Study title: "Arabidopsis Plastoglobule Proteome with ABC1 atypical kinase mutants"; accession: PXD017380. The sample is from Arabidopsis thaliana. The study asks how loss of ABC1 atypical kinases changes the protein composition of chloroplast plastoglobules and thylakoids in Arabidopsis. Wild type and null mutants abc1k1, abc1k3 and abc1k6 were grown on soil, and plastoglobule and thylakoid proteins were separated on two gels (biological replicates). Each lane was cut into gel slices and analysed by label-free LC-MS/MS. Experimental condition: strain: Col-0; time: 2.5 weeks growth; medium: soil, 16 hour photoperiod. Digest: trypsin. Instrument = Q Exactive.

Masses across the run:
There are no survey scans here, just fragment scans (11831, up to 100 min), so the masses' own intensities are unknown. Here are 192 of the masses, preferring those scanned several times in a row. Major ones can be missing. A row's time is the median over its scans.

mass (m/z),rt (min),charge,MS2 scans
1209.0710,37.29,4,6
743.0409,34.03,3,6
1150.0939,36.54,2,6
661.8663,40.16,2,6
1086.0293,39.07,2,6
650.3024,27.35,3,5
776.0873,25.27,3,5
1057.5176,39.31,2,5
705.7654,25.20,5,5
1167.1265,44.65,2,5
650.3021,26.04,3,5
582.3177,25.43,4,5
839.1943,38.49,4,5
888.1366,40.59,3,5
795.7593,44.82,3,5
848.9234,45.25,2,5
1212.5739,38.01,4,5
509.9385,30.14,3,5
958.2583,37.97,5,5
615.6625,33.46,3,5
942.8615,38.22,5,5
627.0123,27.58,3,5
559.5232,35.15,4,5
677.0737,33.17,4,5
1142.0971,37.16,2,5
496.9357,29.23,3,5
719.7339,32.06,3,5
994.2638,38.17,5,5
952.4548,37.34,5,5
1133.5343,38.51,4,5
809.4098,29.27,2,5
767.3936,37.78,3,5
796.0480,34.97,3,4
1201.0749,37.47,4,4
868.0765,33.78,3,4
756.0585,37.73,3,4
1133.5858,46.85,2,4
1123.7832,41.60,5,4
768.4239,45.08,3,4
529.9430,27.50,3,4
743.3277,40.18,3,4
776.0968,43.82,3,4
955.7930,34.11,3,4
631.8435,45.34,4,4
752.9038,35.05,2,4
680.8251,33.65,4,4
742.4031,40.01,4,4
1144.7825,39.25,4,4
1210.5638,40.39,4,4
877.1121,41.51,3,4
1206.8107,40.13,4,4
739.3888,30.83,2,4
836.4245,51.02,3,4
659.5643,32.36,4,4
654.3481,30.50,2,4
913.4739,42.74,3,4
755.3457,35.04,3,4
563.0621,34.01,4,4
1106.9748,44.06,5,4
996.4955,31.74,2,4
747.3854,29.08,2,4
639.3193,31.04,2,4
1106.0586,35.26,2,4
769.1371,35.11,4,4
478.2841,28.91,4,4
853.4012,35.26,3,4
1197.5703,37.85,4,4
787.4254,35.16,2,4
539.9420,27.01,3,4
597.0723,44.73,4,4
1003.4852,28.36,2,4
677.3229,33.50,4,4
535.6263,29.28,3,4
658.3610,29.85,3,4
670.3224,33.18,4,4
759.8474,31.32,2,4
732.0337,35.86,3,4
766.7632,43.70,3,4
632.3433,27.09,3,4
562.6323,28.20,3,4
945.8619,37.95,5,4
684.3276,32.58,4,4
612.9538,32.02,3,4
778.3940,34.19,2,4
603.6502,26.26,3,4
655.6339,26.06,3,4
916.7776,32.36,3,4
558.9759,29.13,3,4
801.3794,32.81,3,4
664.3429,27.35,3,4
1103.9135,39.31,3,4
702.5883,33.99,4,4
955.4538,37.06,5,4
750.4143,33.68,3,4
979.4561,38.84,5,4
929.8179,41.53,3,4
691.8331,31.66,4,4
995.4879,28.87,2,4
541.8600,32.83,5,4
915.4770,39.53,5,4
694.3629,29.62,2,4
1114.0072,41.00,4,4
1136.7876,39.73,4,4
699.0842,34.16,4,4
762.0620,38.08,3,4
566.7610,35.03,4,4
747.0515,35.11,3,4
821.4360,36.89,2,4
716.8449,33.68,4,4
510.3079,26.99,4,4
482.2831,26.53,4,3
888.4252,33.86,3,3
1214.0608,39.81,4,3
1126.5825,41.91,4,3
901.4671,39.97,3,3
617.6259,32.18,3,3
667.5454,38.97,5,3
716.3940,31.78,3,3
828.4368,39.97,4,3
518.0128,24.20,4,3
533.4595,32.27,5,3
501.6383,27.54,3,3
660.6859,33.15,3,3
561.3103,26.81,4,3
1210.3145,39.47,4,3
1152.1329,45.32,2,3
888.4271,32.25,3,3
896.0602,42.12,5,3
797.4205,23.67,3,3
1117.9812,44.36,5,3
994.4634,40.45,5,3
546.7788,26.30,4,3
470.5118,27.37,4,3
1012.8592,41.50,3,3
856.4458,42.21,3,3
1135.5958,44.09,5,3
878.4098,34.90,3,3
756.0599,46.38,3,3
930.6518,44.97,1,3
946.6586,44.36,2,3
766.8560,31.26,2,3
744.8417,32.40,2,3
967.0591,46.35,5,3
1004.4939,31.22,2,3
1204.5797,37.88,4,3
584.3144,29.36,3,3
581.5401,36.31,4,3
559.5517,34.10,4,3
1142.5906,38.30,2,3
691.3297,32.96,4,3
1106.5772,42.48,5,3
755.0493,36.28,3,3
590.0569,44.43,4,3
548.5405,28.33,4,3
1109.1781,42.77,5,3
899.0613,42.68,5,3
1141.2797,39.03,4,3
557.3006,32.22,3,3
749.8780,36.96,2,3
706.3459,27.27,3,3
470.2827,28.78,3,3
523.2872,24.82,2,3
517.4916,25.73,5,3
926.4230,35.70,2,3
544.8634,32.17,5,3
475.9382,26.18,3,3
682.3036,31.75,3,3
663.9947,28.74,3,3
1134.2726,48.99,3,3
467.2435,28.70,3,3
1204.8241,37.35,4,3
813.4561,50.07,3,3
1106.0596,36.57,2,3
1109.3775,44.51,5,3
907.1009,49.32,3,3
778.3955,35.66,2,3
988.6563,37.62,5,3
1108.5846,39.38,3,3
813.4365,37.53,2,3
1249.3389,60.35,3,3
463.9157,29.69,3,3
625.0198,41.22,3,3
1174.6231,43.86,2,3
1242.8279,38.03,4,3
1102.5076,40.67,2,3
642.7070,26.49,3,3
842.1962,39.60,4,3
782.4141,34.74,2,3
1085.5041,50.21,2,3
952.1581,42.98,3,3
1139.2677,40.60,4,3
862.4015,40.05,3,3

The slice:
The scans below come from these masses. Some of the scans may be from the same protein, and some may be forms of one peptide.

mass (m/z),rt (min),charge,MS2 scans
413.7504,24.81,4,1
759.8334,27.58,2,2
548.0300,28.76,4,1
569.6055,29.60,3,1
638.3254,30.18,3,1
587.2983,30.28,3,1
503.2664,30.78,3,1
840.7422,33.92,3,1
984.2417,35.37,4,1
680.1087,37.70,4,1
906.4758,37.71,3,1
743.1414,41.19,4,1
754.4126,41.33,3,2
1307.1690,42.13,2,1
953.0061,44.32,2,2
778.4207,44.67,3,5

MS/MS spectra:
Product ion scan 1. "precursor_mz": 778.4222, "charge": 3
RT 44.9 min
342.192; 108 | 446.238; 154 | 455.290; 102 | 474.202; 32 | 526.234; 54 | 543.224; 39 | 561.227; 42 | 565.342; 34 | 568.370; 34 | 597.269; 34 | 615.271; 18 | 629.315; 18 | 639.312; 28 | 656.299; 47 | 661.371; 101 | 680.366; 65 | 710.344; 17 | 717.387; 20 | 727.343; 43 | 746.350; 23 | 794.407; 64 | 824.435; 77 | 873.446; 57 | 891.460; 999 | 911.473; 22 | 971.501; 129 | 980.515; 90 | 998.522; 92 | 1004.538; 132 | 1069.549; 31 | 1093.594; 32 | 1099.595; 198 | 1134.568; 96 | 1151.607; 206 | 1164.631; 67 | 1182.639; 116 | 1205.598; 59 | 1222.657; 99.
What each peak is: nothing assigned
Best match: none found

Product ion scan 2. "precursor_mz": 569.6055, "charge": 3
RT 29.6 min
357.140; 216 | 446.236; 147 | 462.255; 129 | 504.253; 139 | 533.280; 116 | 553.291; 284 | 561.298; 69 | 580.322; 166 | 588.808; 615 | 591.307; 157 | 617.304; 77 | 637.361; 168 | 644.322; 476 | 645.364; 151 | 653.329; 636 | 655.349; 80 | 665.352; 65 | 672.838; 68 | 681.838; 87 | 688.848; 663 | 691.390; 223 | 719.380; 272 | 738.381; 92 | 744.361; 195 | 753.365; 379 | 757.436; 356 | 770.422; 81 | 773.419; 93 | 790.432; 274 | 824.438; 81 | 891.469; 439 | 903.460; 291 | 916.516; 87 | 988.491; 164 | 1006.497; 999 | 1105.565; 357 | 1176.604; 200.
What each peak is: y3+ at 462.255 | y5+ at 719.380 | y6+ at 790.432 | y7+ at 891.469 | y7++ at 446.236 | y8+ at 1006.497 | y9+ at 1105.565 | y9++ at 553.291 | y10+ at 1176.604 | y10++ at 588.808 | y11++ at 653.329 | y12++ at 688.848 | y13++ at 753.365 | y8-H2O+ at 988.491 | y11-H2O++ at 644.322 | y13-H2O++ at 744.361
Best match: SNEAEAVDTAKEWTR
ID confidence: 0.99
Lower-ranked matches: -

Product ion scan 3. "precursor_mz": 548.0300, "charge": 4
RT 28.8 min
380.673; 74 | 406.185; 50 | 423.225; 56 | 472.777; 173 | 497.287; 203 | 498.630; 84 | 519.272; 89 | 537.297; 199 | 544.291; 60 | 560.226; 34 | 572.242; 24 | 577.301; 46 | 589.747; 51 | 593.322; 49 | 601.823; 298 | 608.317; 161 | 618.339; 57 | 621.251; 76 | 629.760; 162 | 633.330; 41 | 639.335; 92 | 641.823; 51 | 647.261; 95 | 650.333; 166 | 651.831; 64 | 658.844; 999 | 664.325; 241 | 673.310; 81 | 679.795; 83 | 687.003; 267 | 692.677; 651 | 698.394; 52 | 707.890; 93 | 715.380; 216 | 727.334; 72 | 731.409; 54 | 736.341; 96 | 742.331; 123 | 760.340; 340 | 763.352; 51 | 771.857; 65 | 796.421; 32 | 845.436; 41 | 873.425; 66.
What each peak is: y3+ at 406.185 | y4+ at 519.272 | y5+ at 618.339 | y8++ at 472.777 | y9++ at 537.297 | y10++ at 601.823 | y11++ at 658.844 | y12++ at 715.380 | y16+++ at 639.335 | y17+++ at 692.677 | b5+ at 673.310 | b6+ at 760.340 | b6++ at 380.673 | b7+ at 873.425 | y11-NH3++ at 650.333 | b6-H2O+ at 742.331 | int C(cam)RNE at 560.226
Best match: IC(cam)RNESINEEGRLVLGC(cam)R(me)
ID confidence: 0.85
Lower-ranked matches: something else (prob. 0.15)

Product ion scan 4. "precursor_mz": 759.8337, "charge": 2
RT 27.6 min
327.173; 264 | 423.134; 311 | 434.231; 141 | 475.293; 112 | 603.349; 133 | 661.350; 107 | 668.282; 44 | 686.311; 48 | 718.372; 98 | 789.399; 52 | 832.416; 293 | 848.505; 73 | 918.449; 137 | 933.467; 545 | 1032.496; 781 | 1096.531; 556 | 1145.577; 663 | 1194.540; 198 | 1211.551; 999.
What each peak is: y4+ at 475.293 | y5+ at 603.349 | y6+ at 718.372 | y7+ at 832.416 | y8+ at 933.467 | y9+ at 1096.531 | y10+ at 1211.551 | b3+ at 423.134 | y10-NH3+ at 1194.540
Best match: FC(cam)DYTNDQTNLK
ID confidence: 0.99
Lower-ranked matches: -

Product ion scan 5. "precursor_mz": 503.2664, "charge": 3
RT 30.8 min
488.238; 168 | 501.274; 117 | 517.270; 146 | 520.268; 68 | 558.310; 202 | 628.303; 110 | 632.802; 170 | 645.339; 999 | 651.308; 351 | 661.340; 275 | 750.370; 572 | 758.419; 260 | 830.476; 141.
What each peak is: y4+ at 501.274 | y5+ at 558.310 | y6+ at 645.339 | y7+ at 758.419 | b4+ at 488.238 | b5+ at 651.308 | b6+ at 750.370 | b11++ at 632.802 | y6-NH3+ at 628.303
Best match: TEEKYVISGWAPK
ID confidence: 0.99
Lower-ranked matches: -

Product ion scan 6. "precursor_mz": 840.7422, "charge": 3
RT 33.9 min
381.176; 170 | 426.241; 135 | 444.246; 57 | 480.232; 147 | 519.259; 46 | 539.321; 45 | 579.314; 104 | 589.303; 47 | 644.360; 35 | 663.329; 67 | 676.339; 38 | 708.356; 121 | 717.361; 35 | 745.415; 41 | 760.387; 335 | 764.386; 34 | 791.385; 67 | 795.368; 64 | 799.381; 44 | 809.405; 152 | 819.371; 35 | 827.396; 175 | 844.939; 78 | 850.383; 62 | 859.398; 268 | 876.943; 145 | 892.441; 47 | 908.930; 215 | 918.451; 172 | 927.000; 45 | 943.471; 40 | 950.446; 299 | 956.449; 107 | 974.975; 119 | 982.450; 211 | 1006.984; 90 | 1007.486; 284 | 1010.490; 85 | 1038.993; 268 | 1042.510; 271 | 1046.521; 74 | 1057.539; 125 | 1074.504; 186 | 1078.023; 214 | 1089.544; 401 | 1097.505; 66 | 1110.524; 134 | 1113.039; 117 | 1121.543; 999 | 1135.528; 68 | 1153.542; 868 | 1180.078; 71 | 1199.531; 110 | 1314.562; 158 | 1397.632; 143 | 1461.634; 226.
What each peak is: y8+ at 956.449 | y11+ at 1199.531 | y12+ at 1314.562 | y13+ at 1461.634 | y14++ at 795.368 | y16++ at 859.398 | y17++ at 908.930 | y18++ at 982.450 | y19++ at 1038.993 | y20++ at 1074.504 | y22++ at 1153.542 | b5+ at 444.246 | y18-CH4SO++ at 950.446 | y20-CH4SO++ at 1042.510 | y22-CH4SO++ at 1121.543 | b5-H2O+ at 426.241 | b6-H2O+ at 539.321 | b22-NH3++ at 1135.528
Best match: TLSAALM(ox)VGAKFDGADM(diox)TEVVMSK
ID confidence: 0.25
Lower-ranked matches: TLSAALM(ox)VGAKFDGADMTEVVM(diox)SK (prob. 0.10); something else (prob. 0.65)
These differ only in where the modification sits.

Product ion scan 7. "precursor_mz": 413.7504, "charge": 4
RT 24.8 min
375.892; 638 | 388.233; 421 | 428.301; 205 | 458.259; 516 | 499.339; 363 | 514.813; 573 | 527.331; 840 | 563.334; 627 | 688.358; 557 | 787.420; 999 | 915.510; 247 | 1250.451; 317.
What each peak is: y3+ at 388.233 | y5+ at 688.358 | y6+ at 787.420 | y7+ at 915.510 | y7++ at 458.259 | y8++ at 514.813 | y9++ at 563.334 | y9+++ at 375.892 | b5+ at 527.331 | a5+ at 499.339
Best match: VRVTAPLKVYHVNR
ID confidence: 0.90
Lower-ranked matches: -

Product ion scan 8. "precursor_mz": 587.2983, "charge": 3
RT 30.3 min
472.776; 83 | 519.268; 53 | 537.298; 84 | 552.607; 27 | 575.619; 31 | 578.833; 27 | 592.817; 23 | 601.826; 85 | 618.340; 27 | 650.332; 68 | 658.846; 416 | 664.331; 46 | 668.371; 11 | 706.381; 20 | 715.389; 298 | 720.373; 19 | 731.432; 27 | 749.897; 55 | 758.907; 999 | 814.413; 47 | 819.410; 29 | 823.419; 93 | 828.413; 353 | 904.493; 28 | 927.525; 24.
Against scan 3, this peptide measures about 429.22 Da lighter. The peaks in common include that scan's y4+, y5+, y8++, y9++, y10++, y11++ and y12++.
What each peak is: y4+ at 519.268 | y5+ at 618.340 | y6+ at 731.432 | y8++ at 472.776 | y9++ at 537.298 | y10++ at 601.826 | y11++ at 658.846 | y12++ at 715.389 | y13++ at 758.907 | y14++ at 823.419 | y8-NH3+ at 927.525 | y10-H2O++ at 592.817 | y11-NH3++ at 650.332 | y12-H2O++ at 706.381 | y13-H2O++ at 749.897 | y14-H2O++ at 814.413
Best match: NESINEEGRLVLGC(cam)R(me)
ID confidence: 0.85
Lower-ranked matches: something else (prob. 0.15)

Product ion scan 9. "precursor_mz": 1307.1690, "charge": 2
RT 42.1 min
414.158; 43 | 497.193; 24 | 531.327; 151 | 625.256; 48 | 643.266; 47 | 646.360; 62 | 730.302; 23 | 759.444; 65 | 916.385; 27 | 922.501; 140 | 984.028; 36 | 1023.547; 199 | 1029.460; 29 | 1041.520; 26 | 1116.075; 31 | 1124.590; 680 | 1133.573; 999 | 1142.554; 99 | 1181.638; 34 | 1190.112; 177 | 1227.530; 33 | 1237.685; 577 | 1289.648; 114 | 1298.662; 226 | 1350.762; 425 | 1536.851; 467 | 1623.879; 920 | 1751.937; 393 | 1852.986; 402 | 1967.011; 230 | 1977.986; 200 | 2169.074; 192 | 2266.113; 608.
What each peak is: y4+ at 531.327 | y5+ at 646.360 | y6+ at 759.444 | y7+ at 922.501 | y8+ at 1023.547 | y9+ at 1124.590 | y10+ at 1237.685 | y11+ at 1350.762 | y12+ at 1536.851 | y13+ at 1623.879 | y14+ at 1751.937 | y15+ at 1852.986 | y16+ at 1967.011 | y16++ at 984.028 | y17++ at 1041.520 | y18+ at 2169.074 | y19+ at 2266.113 | y19++ at 1133.573 | y20++ at 1190.112 | parent-NH3++ at 1298.662 | int PSDNTQ at 643.266
Best match: FSLPSDNTQSWLLTTYLDKDLR
ID confidence: 0.99
Lower-ranked matches: -

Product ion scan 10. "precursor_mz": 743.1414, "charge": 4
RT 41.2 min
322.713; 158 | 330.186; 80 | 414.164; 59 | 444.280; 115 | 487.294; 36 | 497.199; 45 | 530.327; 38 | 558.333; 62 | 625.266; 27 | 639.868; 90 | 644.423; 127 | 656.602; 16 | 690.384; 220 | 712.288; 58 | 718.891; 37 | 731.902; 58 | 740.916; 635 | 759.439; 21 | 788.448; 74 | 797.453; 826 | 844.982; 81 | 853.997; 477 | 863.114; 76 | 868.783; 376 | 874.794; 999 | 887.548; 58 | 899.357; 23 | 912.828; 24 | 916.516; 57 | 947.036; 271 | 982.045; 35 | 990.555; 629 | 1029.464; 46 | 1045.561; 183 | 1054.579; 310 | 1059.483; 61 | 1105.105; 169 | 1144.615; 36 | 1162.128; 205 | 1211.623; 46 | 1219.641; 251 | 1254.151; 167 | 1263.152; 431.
Against scan 9, the neutral mass is about 356.21 Da heavier. Moved by the same mass, divided by the ion's charge: that scan's y4+ to 887.548 (y7+ here), y16++ to 1162.128 (y19++ here), y17++ to 1219.641 (y20++ here).
What each peak is: y5+ at 644.423 | y5++ at 322.713 | y6+ at 759.439 | y7+ at 887.548 | y7++ at 444.280 | y9++ at 558.333 | y10++ at 639.868 | y11++ at 690.384 | y12++ at 740.916 | y13++ at 797.453 | y14++ at 853.997 | y15++ at 947.036 | y16++ at 990.555 | y17++ at 1054.579 | y18++ at 1105.105 | y19++ at 1162.128 | y20++ at 1219.641 | y21++ at 1263.152 | y22+++ at 874.794 | y12-H2O++ at 731.902 | y13-H2O++ at 788.448 | y14-H2O++ at 844.982 | y16-NH3++ at 982.045 | y21-H2O++ at 1254.151 | b3-H2O+ at 330.186 | b10-H2O+ at 1059.483 | int PSDN at 414.164
Best match: FSLPSDNTQSWLLTTYLDKDLRISR
ID confidence: 0.99
Lower-ranked matches: -

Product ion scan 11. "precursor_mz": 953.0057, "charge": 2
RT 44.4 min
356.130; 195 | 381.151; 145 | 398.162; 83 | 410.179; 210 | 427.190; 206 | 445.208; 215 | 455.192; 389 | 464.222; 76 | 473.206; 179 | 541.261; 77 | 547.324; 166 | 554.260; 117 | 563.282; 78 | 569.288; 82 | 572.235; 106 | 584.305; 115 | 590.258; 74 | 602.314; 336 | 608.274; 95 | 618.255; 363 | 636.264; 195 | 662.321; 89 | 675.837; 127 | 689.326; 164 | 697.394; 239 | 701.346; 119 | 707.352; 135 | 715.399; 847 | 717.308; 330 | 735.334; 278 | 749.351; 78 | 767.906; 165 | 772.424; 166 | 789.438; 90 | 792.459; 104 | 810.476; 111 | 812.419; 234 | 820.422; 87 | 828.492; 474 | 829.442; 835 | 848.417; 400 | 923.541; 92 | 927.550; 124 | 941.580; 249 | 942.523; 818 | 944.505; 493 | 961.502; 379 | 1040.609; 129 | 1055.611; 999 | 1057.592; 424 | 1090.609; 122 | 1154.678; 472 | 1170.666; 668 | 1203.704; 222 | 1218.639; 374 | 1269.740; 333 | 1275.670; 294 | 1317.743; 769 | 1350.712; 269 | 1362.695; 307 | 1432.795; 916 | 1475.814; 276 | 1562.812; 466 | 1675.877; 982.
What each peak is: y9+ at 944.505 | y10+ at 1057.592 | y11+ at 1170.666 | y12+ at 1269.740 | y13+ at 1432.795 | b6+ at 473.206 | b7+ at 636.264 | b8+ at 735.334 | b9+ at 848.417 | b10+ at 961.502 | b12+ at 1218.639 | b13+ at 1275.670 | b14+ at 1362.695 | b16+ at 1562.812 | b17+ at 1675.877 | b6-H2O+ at 455.192 | b7-H2O+ at 618.255 | b17-H2O++ at 829.442 | a6+ at 445.208 | a9+ at 820.422
Best match: GDGGSVYVLIKEGSSLLNP
ID confidence: 0.99
Lower-ranked matches: -

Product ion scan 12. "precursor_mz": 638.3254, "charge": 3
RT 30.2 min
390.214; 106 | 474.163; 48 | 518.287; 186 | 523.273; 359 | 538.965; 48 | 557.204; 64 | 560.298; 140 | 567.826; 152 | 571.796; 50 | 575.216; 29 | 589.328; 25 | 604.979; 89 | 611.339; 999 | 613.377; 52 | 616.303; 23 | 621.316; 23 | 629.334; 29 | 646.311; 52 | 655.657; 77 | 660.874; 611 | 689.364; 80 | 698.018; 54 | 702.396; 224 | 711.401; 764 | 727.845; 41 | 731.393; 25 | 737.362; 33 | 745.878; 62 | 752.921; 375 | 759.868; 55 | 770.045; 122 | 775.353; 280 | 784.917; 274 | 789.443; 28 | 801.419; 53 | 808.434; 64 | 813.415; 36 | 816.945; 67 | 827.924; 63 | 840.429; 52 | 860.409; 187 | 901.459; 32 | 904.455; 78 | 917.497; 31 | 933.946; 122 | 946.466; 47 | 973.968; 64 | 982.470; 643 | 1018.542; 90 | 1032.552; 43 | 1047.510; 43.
What each peak is: y10++ at 518.287 | y11++ at 567.826 | y12++ at 611.339 | y13++ at 660.874 | y14++ at 711.401 | y15++ at 784.917 | y7-NH3+ at 789.443 | y9-NH3+ at 917.497 | y10-NH3+ at 1018.542 | y14-H2O++ at 702.396 | y15-CH4SO++ at 752.921 | y16-NH3++ at 840.429 | b4-H2O+ at 474.163 | b5-H2O+ at 575.216
Best match: ESQM(ox)TVSVTGATGFIGRR
ID confidence: 0.90
Lower-ranked matches: -

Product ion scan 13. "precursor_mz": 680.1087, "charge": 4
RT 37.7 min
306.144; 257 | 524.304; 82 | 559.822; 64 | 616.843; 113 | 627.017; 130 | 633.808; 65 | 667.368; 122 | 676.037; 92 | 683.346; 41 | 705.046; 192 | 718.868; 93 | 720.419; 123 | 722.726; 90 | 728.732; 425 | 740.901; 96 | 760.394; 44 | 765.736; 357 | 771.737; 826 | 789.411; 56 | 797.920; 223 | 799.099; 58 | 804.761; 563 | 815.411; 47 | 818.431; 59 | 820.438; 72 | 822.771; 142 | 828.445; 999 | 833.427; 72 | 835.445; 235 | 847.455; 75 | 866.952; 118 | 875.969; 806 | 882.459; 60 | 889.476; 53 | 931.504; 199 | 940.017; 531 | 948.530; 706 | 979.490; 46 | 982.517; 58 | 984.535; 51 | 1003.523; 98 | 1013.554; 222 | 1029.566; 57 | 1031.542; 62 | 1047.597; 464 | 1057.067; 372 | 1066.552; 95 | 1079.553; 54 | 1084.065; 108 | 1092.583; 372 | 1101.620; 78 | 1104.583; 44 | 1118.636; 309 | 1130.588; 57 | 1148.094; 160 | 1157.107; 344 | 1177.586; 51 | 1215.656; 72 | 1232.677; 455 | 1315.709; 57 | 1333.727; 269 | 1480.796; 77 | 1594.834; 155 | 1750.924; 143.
What each peak is: y6+ at 720.419 | y7+ at 835.445 | y8+ at 948.530 | y9+ at 1047.597 | y9++ at 524.304 | y10+ at 1118.636 | y10++ at 559.822 | y11+ at 1232.677 | y11++ at 616.843 | y12+ at 1333.727 | y12++ at 667.368 | y13+ at 1480.796 | y13++ at 740.901 | y14+ at 1594.834 | y14++ at 797.920 | y15++ at 847.455 | y16+ at 1750.924 | y16++ at 875.969 | y17++ at 940.017 | y17+++ at 627.017 | y18++ at 1013.554 | y18+++ at 676.037 | y19++ at 1057.067 | y19+++ at 705.046 | y20++ at 1092.583 | y20+++ at 728.732 | y21++ at 1157.107 | y21+++ at 771.737 | y22+++ at 804.761 | y23+++ at 828.445 | b3+ at 306.144 | y8-NH3+ at 931.504 | y11-NH3+ at 1215.656 | y12-H2O+ at 1315.709 | y14-NH3++ at 789.411 | y20-NH3++ at 1084.065 | y21-H2O++ at 1148.094
Best match: AYAVEASFKGVNFTNAVIDRVNFGK
ID confidence: 0.99
Lower-ranked matches: -

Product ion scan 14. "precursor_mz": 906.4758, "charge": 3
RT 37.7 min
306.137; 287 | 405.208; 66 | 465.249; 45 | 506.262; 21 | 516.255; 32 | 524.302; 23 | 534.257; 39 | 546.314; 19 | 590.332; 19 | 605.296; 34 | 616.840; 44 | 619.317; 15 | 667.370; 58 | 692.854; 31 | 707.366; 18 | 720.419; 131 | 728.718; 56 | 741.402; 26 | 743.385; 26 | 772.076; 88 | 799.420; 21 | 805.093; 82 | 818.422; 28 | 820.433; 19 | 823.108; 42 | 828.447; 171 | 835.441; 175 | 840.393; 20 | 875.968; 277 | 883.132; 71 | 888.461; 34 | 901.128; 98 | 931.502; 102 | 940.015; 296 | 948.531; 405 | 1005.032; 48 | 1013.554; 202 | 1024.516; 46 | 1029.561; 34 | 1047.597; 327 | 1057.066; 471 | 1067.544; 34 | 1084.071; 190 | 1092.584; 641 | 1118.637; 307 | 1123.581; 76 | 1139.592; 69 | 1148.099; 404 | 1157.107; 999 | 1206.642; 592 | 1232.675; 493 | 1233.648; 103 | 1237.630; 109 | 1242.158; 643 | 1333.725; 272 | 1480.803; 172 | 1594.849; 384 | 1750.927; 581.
The same neutral mass as scan 13, at another charge and at about the same time. The peaks in common include that scan's y16+, y16++, y17++, y18++, y19++, y20++, y21++ and y23+++.
What each peak is: y4+ at 465.249 | y6+ at 720.419 | y7+ at 835.441 | y8+ at 948.531 | y9+ at 1047.597 | y9++ at 524.302 | y10+ at 1118.637 | y11+ at 1232.675 | y11++ at 616.840 | y12+ at 1333.725 | y12++ at 667.370 | y13+ at 1480.803 | y14+ at 1594.849 | y16+ at 1750.927 | y16++ at 875.968 | y17++ at 940.015 | y18++ at 1013.554 | y19++ at 1057.066 | y20++ at 1092.584 | y21++ at 1157.107 | y22++ at 1206.642 | y23++ at 1242.158 | y23+++ at 828.447 | b5+ at 534.257 | b6+ at 605.296 | b10+ at 1024.516 | b11+ at 1123.581 | b12+ at 1237.630 | b12++ at 619.317 | b13++ at 692.854 | y7-NH3+ at 818.422 | y8-NH3+ at 931.502 | y18-NH3++ at 1005.032 | y20-NH3++ at 1084.071 | y21-H2O++ at 1148.099 | y23-NH3++ at 1233.648 | a5+ at 506.262
Best match: AYAVEASFKGVNFTNAVIDRVNFGK
ID confidence: 0.99
Lower-ranked matches: -

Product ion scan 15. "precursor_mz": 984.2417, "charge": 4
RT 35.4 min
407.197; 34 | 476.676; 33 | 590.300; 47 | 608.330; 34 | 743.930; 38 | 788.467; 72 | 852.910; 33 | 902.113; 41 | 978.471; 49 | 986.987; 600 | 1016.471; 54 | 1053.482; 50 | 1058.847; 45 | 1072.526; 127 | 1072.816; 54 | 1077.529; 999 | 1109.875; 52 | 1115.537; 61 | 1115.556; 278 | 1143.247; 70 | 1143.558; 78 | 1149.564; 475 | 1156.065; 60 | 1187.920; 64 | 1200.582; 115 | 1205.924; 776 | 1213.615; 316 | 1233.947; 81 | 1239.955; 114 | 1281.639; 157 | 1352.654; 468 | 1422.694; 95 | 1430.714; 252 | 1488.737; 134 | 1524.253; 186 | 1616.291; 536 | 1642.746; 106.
What each peak is: y7+ at 788.467 | y11+ at 1281.639 | y16++ at 986.987 | y19++ at 1149.564 | y20++ at 1213.615 | y22++ at 1352.654 | y22+++ at 902.113 | y24++ at 1430.714 | y28+++ at 1077.529 | y32+++ at 1205.924 | b6+ at 590.300 | y16-NH3++ at 978.471 | int YDK at 407.197
Best match: AFVGNTIGQANGVYDKPLDLRFC(cam)DYTNDQTNLKGK isolated at M+1
ID confidence: 0.70
Lower-ranked matches: AFVGNTIGQAN(deam)GVYDKPLDLRFC(cam)DYTNDQTNLKGK (prob. 0.15)
Deamidation and a 13C precursor both add about 1 Da.

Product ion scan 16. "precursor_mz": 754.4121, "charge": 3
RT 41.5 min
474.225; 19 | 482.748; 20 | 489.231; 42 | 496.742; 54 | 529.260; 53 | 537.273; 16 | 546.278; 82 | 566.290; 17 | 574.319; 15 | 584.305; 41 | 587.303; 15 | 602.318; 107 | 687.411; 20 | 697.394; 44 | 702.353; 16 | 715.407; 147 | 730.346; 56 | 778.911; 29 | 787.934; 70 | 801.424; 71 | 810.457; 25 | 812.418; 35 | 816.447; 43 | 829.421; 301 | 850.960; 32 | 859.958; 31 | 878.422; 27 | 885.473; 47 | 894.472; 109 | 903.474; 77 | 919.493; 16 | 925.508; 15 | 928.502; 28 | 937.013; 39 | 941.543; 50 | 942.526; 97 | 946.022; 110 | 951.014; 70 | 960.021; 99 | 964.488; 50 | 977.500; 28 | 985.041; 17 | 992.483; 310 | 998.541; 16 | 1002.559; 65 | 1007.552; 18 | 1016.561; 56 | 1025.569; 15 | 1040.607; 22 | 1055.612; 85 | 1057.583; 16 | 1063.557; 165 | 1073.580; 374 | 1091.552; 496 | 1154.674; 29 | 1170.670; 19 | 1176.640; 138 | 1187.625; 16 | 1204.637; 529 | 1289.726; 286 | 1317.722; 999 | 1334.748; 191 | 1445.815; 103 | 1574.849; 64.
Against scan 11, the neutral mass is about 356.22 Da heavier. Shared peaks include scan 11's y10+ and y11+. Moved by the same mass: scan 11's b6+ to 829.421 (b9+ here), b7+ to 992.483 (b10+ here), b8+ to 1091.552 (b11+ here), b9+ to 1204.637 (b12+ here), b10+ to 1317.722 (b13+ here).
What each peak is: y10+ at 1057.583 | y11+ at 1170.670 | b8+ at 730.346 | b9+ at 829.421 | b10+ at 992.483 | b10++ at 496.742 | b11+ at 1091.552 | b11++ at 546.278 | b12+ at 1204.637 | b13+ at 1317.722 | b14+ at 1445.815 | b15+ at 1574.849 | b15++ at 787.934 | b16++ at 816.447 | b17++ at 859.958 | b18++ at 903.474 | b19++ at 960.021 | b20++ at 1016.561 | b21++ at 1073.580 | b11-H2O++ at 537.273 | b17-H2O++ at 850.960 | b18-H2O++ at 894.472 | b19-H2O++ at 951.014 | b20-H2O++ at 1007.552 | a8+ at 702.353 | a9+ at 801.424 | a10+ at 964.488 | a11+ at 1063.557 | a12+ at 1176.640 | a13+ at 1289.726
Best match: ISRGDGGSVYVLIKEGSSLLNP
ID confidence: 0.99
Lower-ranked matches: -

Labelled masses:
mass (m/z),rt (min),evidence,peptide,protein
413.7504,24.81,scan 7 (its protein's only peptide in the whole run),VRVTAPLKVYHVNR,FTRA1 (rests on one peptide)
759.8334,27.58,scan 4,FC(cam)DYTNDQTNLK,TL17
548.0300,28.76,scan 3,IC(cam)RNESINEEGRLVLGC(cam)R(me),TL17
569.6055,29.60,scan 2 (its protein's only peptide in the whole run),SNEAEAVDTAKEWTR,UBC35 (rests on one peptide)
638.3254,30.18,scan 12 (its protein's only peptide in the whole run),ESQM(ox)TVSVTGATGFIGRR,GC1 (rests on one peptide)
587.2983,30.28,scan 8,NESINEEGRLVLGC(cam)R(me),TL17
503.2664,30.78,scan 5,TEEKYVISGWAPK,DHAR1
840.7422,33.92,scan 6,TLSAALM(ox)VGAKFDGADM(diox)TEVVMSK (only a guess),"TL17, if the peptide is right"
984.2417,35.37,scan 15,AFVGNTIGQANGVYDKPLDLRFC(cam)DYTNDQTNLKGK isolated at M+1 (uncertain),TL17
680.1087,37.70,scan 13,AYAVEASFKGVNFTNAVIDRVNFGK,TL17
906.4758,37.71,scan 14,AYAVEASFKGVNFTNAVIDRVNFGK,TL17
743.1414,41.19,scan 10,FSLPSDNTQSWLLTTYLDKDLRISR,PAP1
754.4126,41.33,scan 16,ISRGDGGSVYVLIKEGSSLLNP,PAP1
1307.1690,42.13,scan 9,FSLPSDNTQSWLLTTYLDKDLR,PAP1
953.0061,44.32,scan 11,GDGGSVYVLIKEGSSLLNP,PAP1
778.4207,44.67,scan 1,not assigned,-

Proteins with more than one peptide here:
- Scans 3, 4, 8, 13, 14 and 15: 5 peptides of Thylakoid lumenal 17.4 kDa protein, chloroplastic (TL17, P81760). These scans cover residues 95-129, 154-178 and 219-236 of its 236 residues. Scan 6 may belong here too.
- Scans 9, 10, 11 and 16: 4 peptides of Probable plastid-lipid-associated protein 1, chloroplastic (PAP1, O81439). These scans cover residues 275-318 of its 318 residues.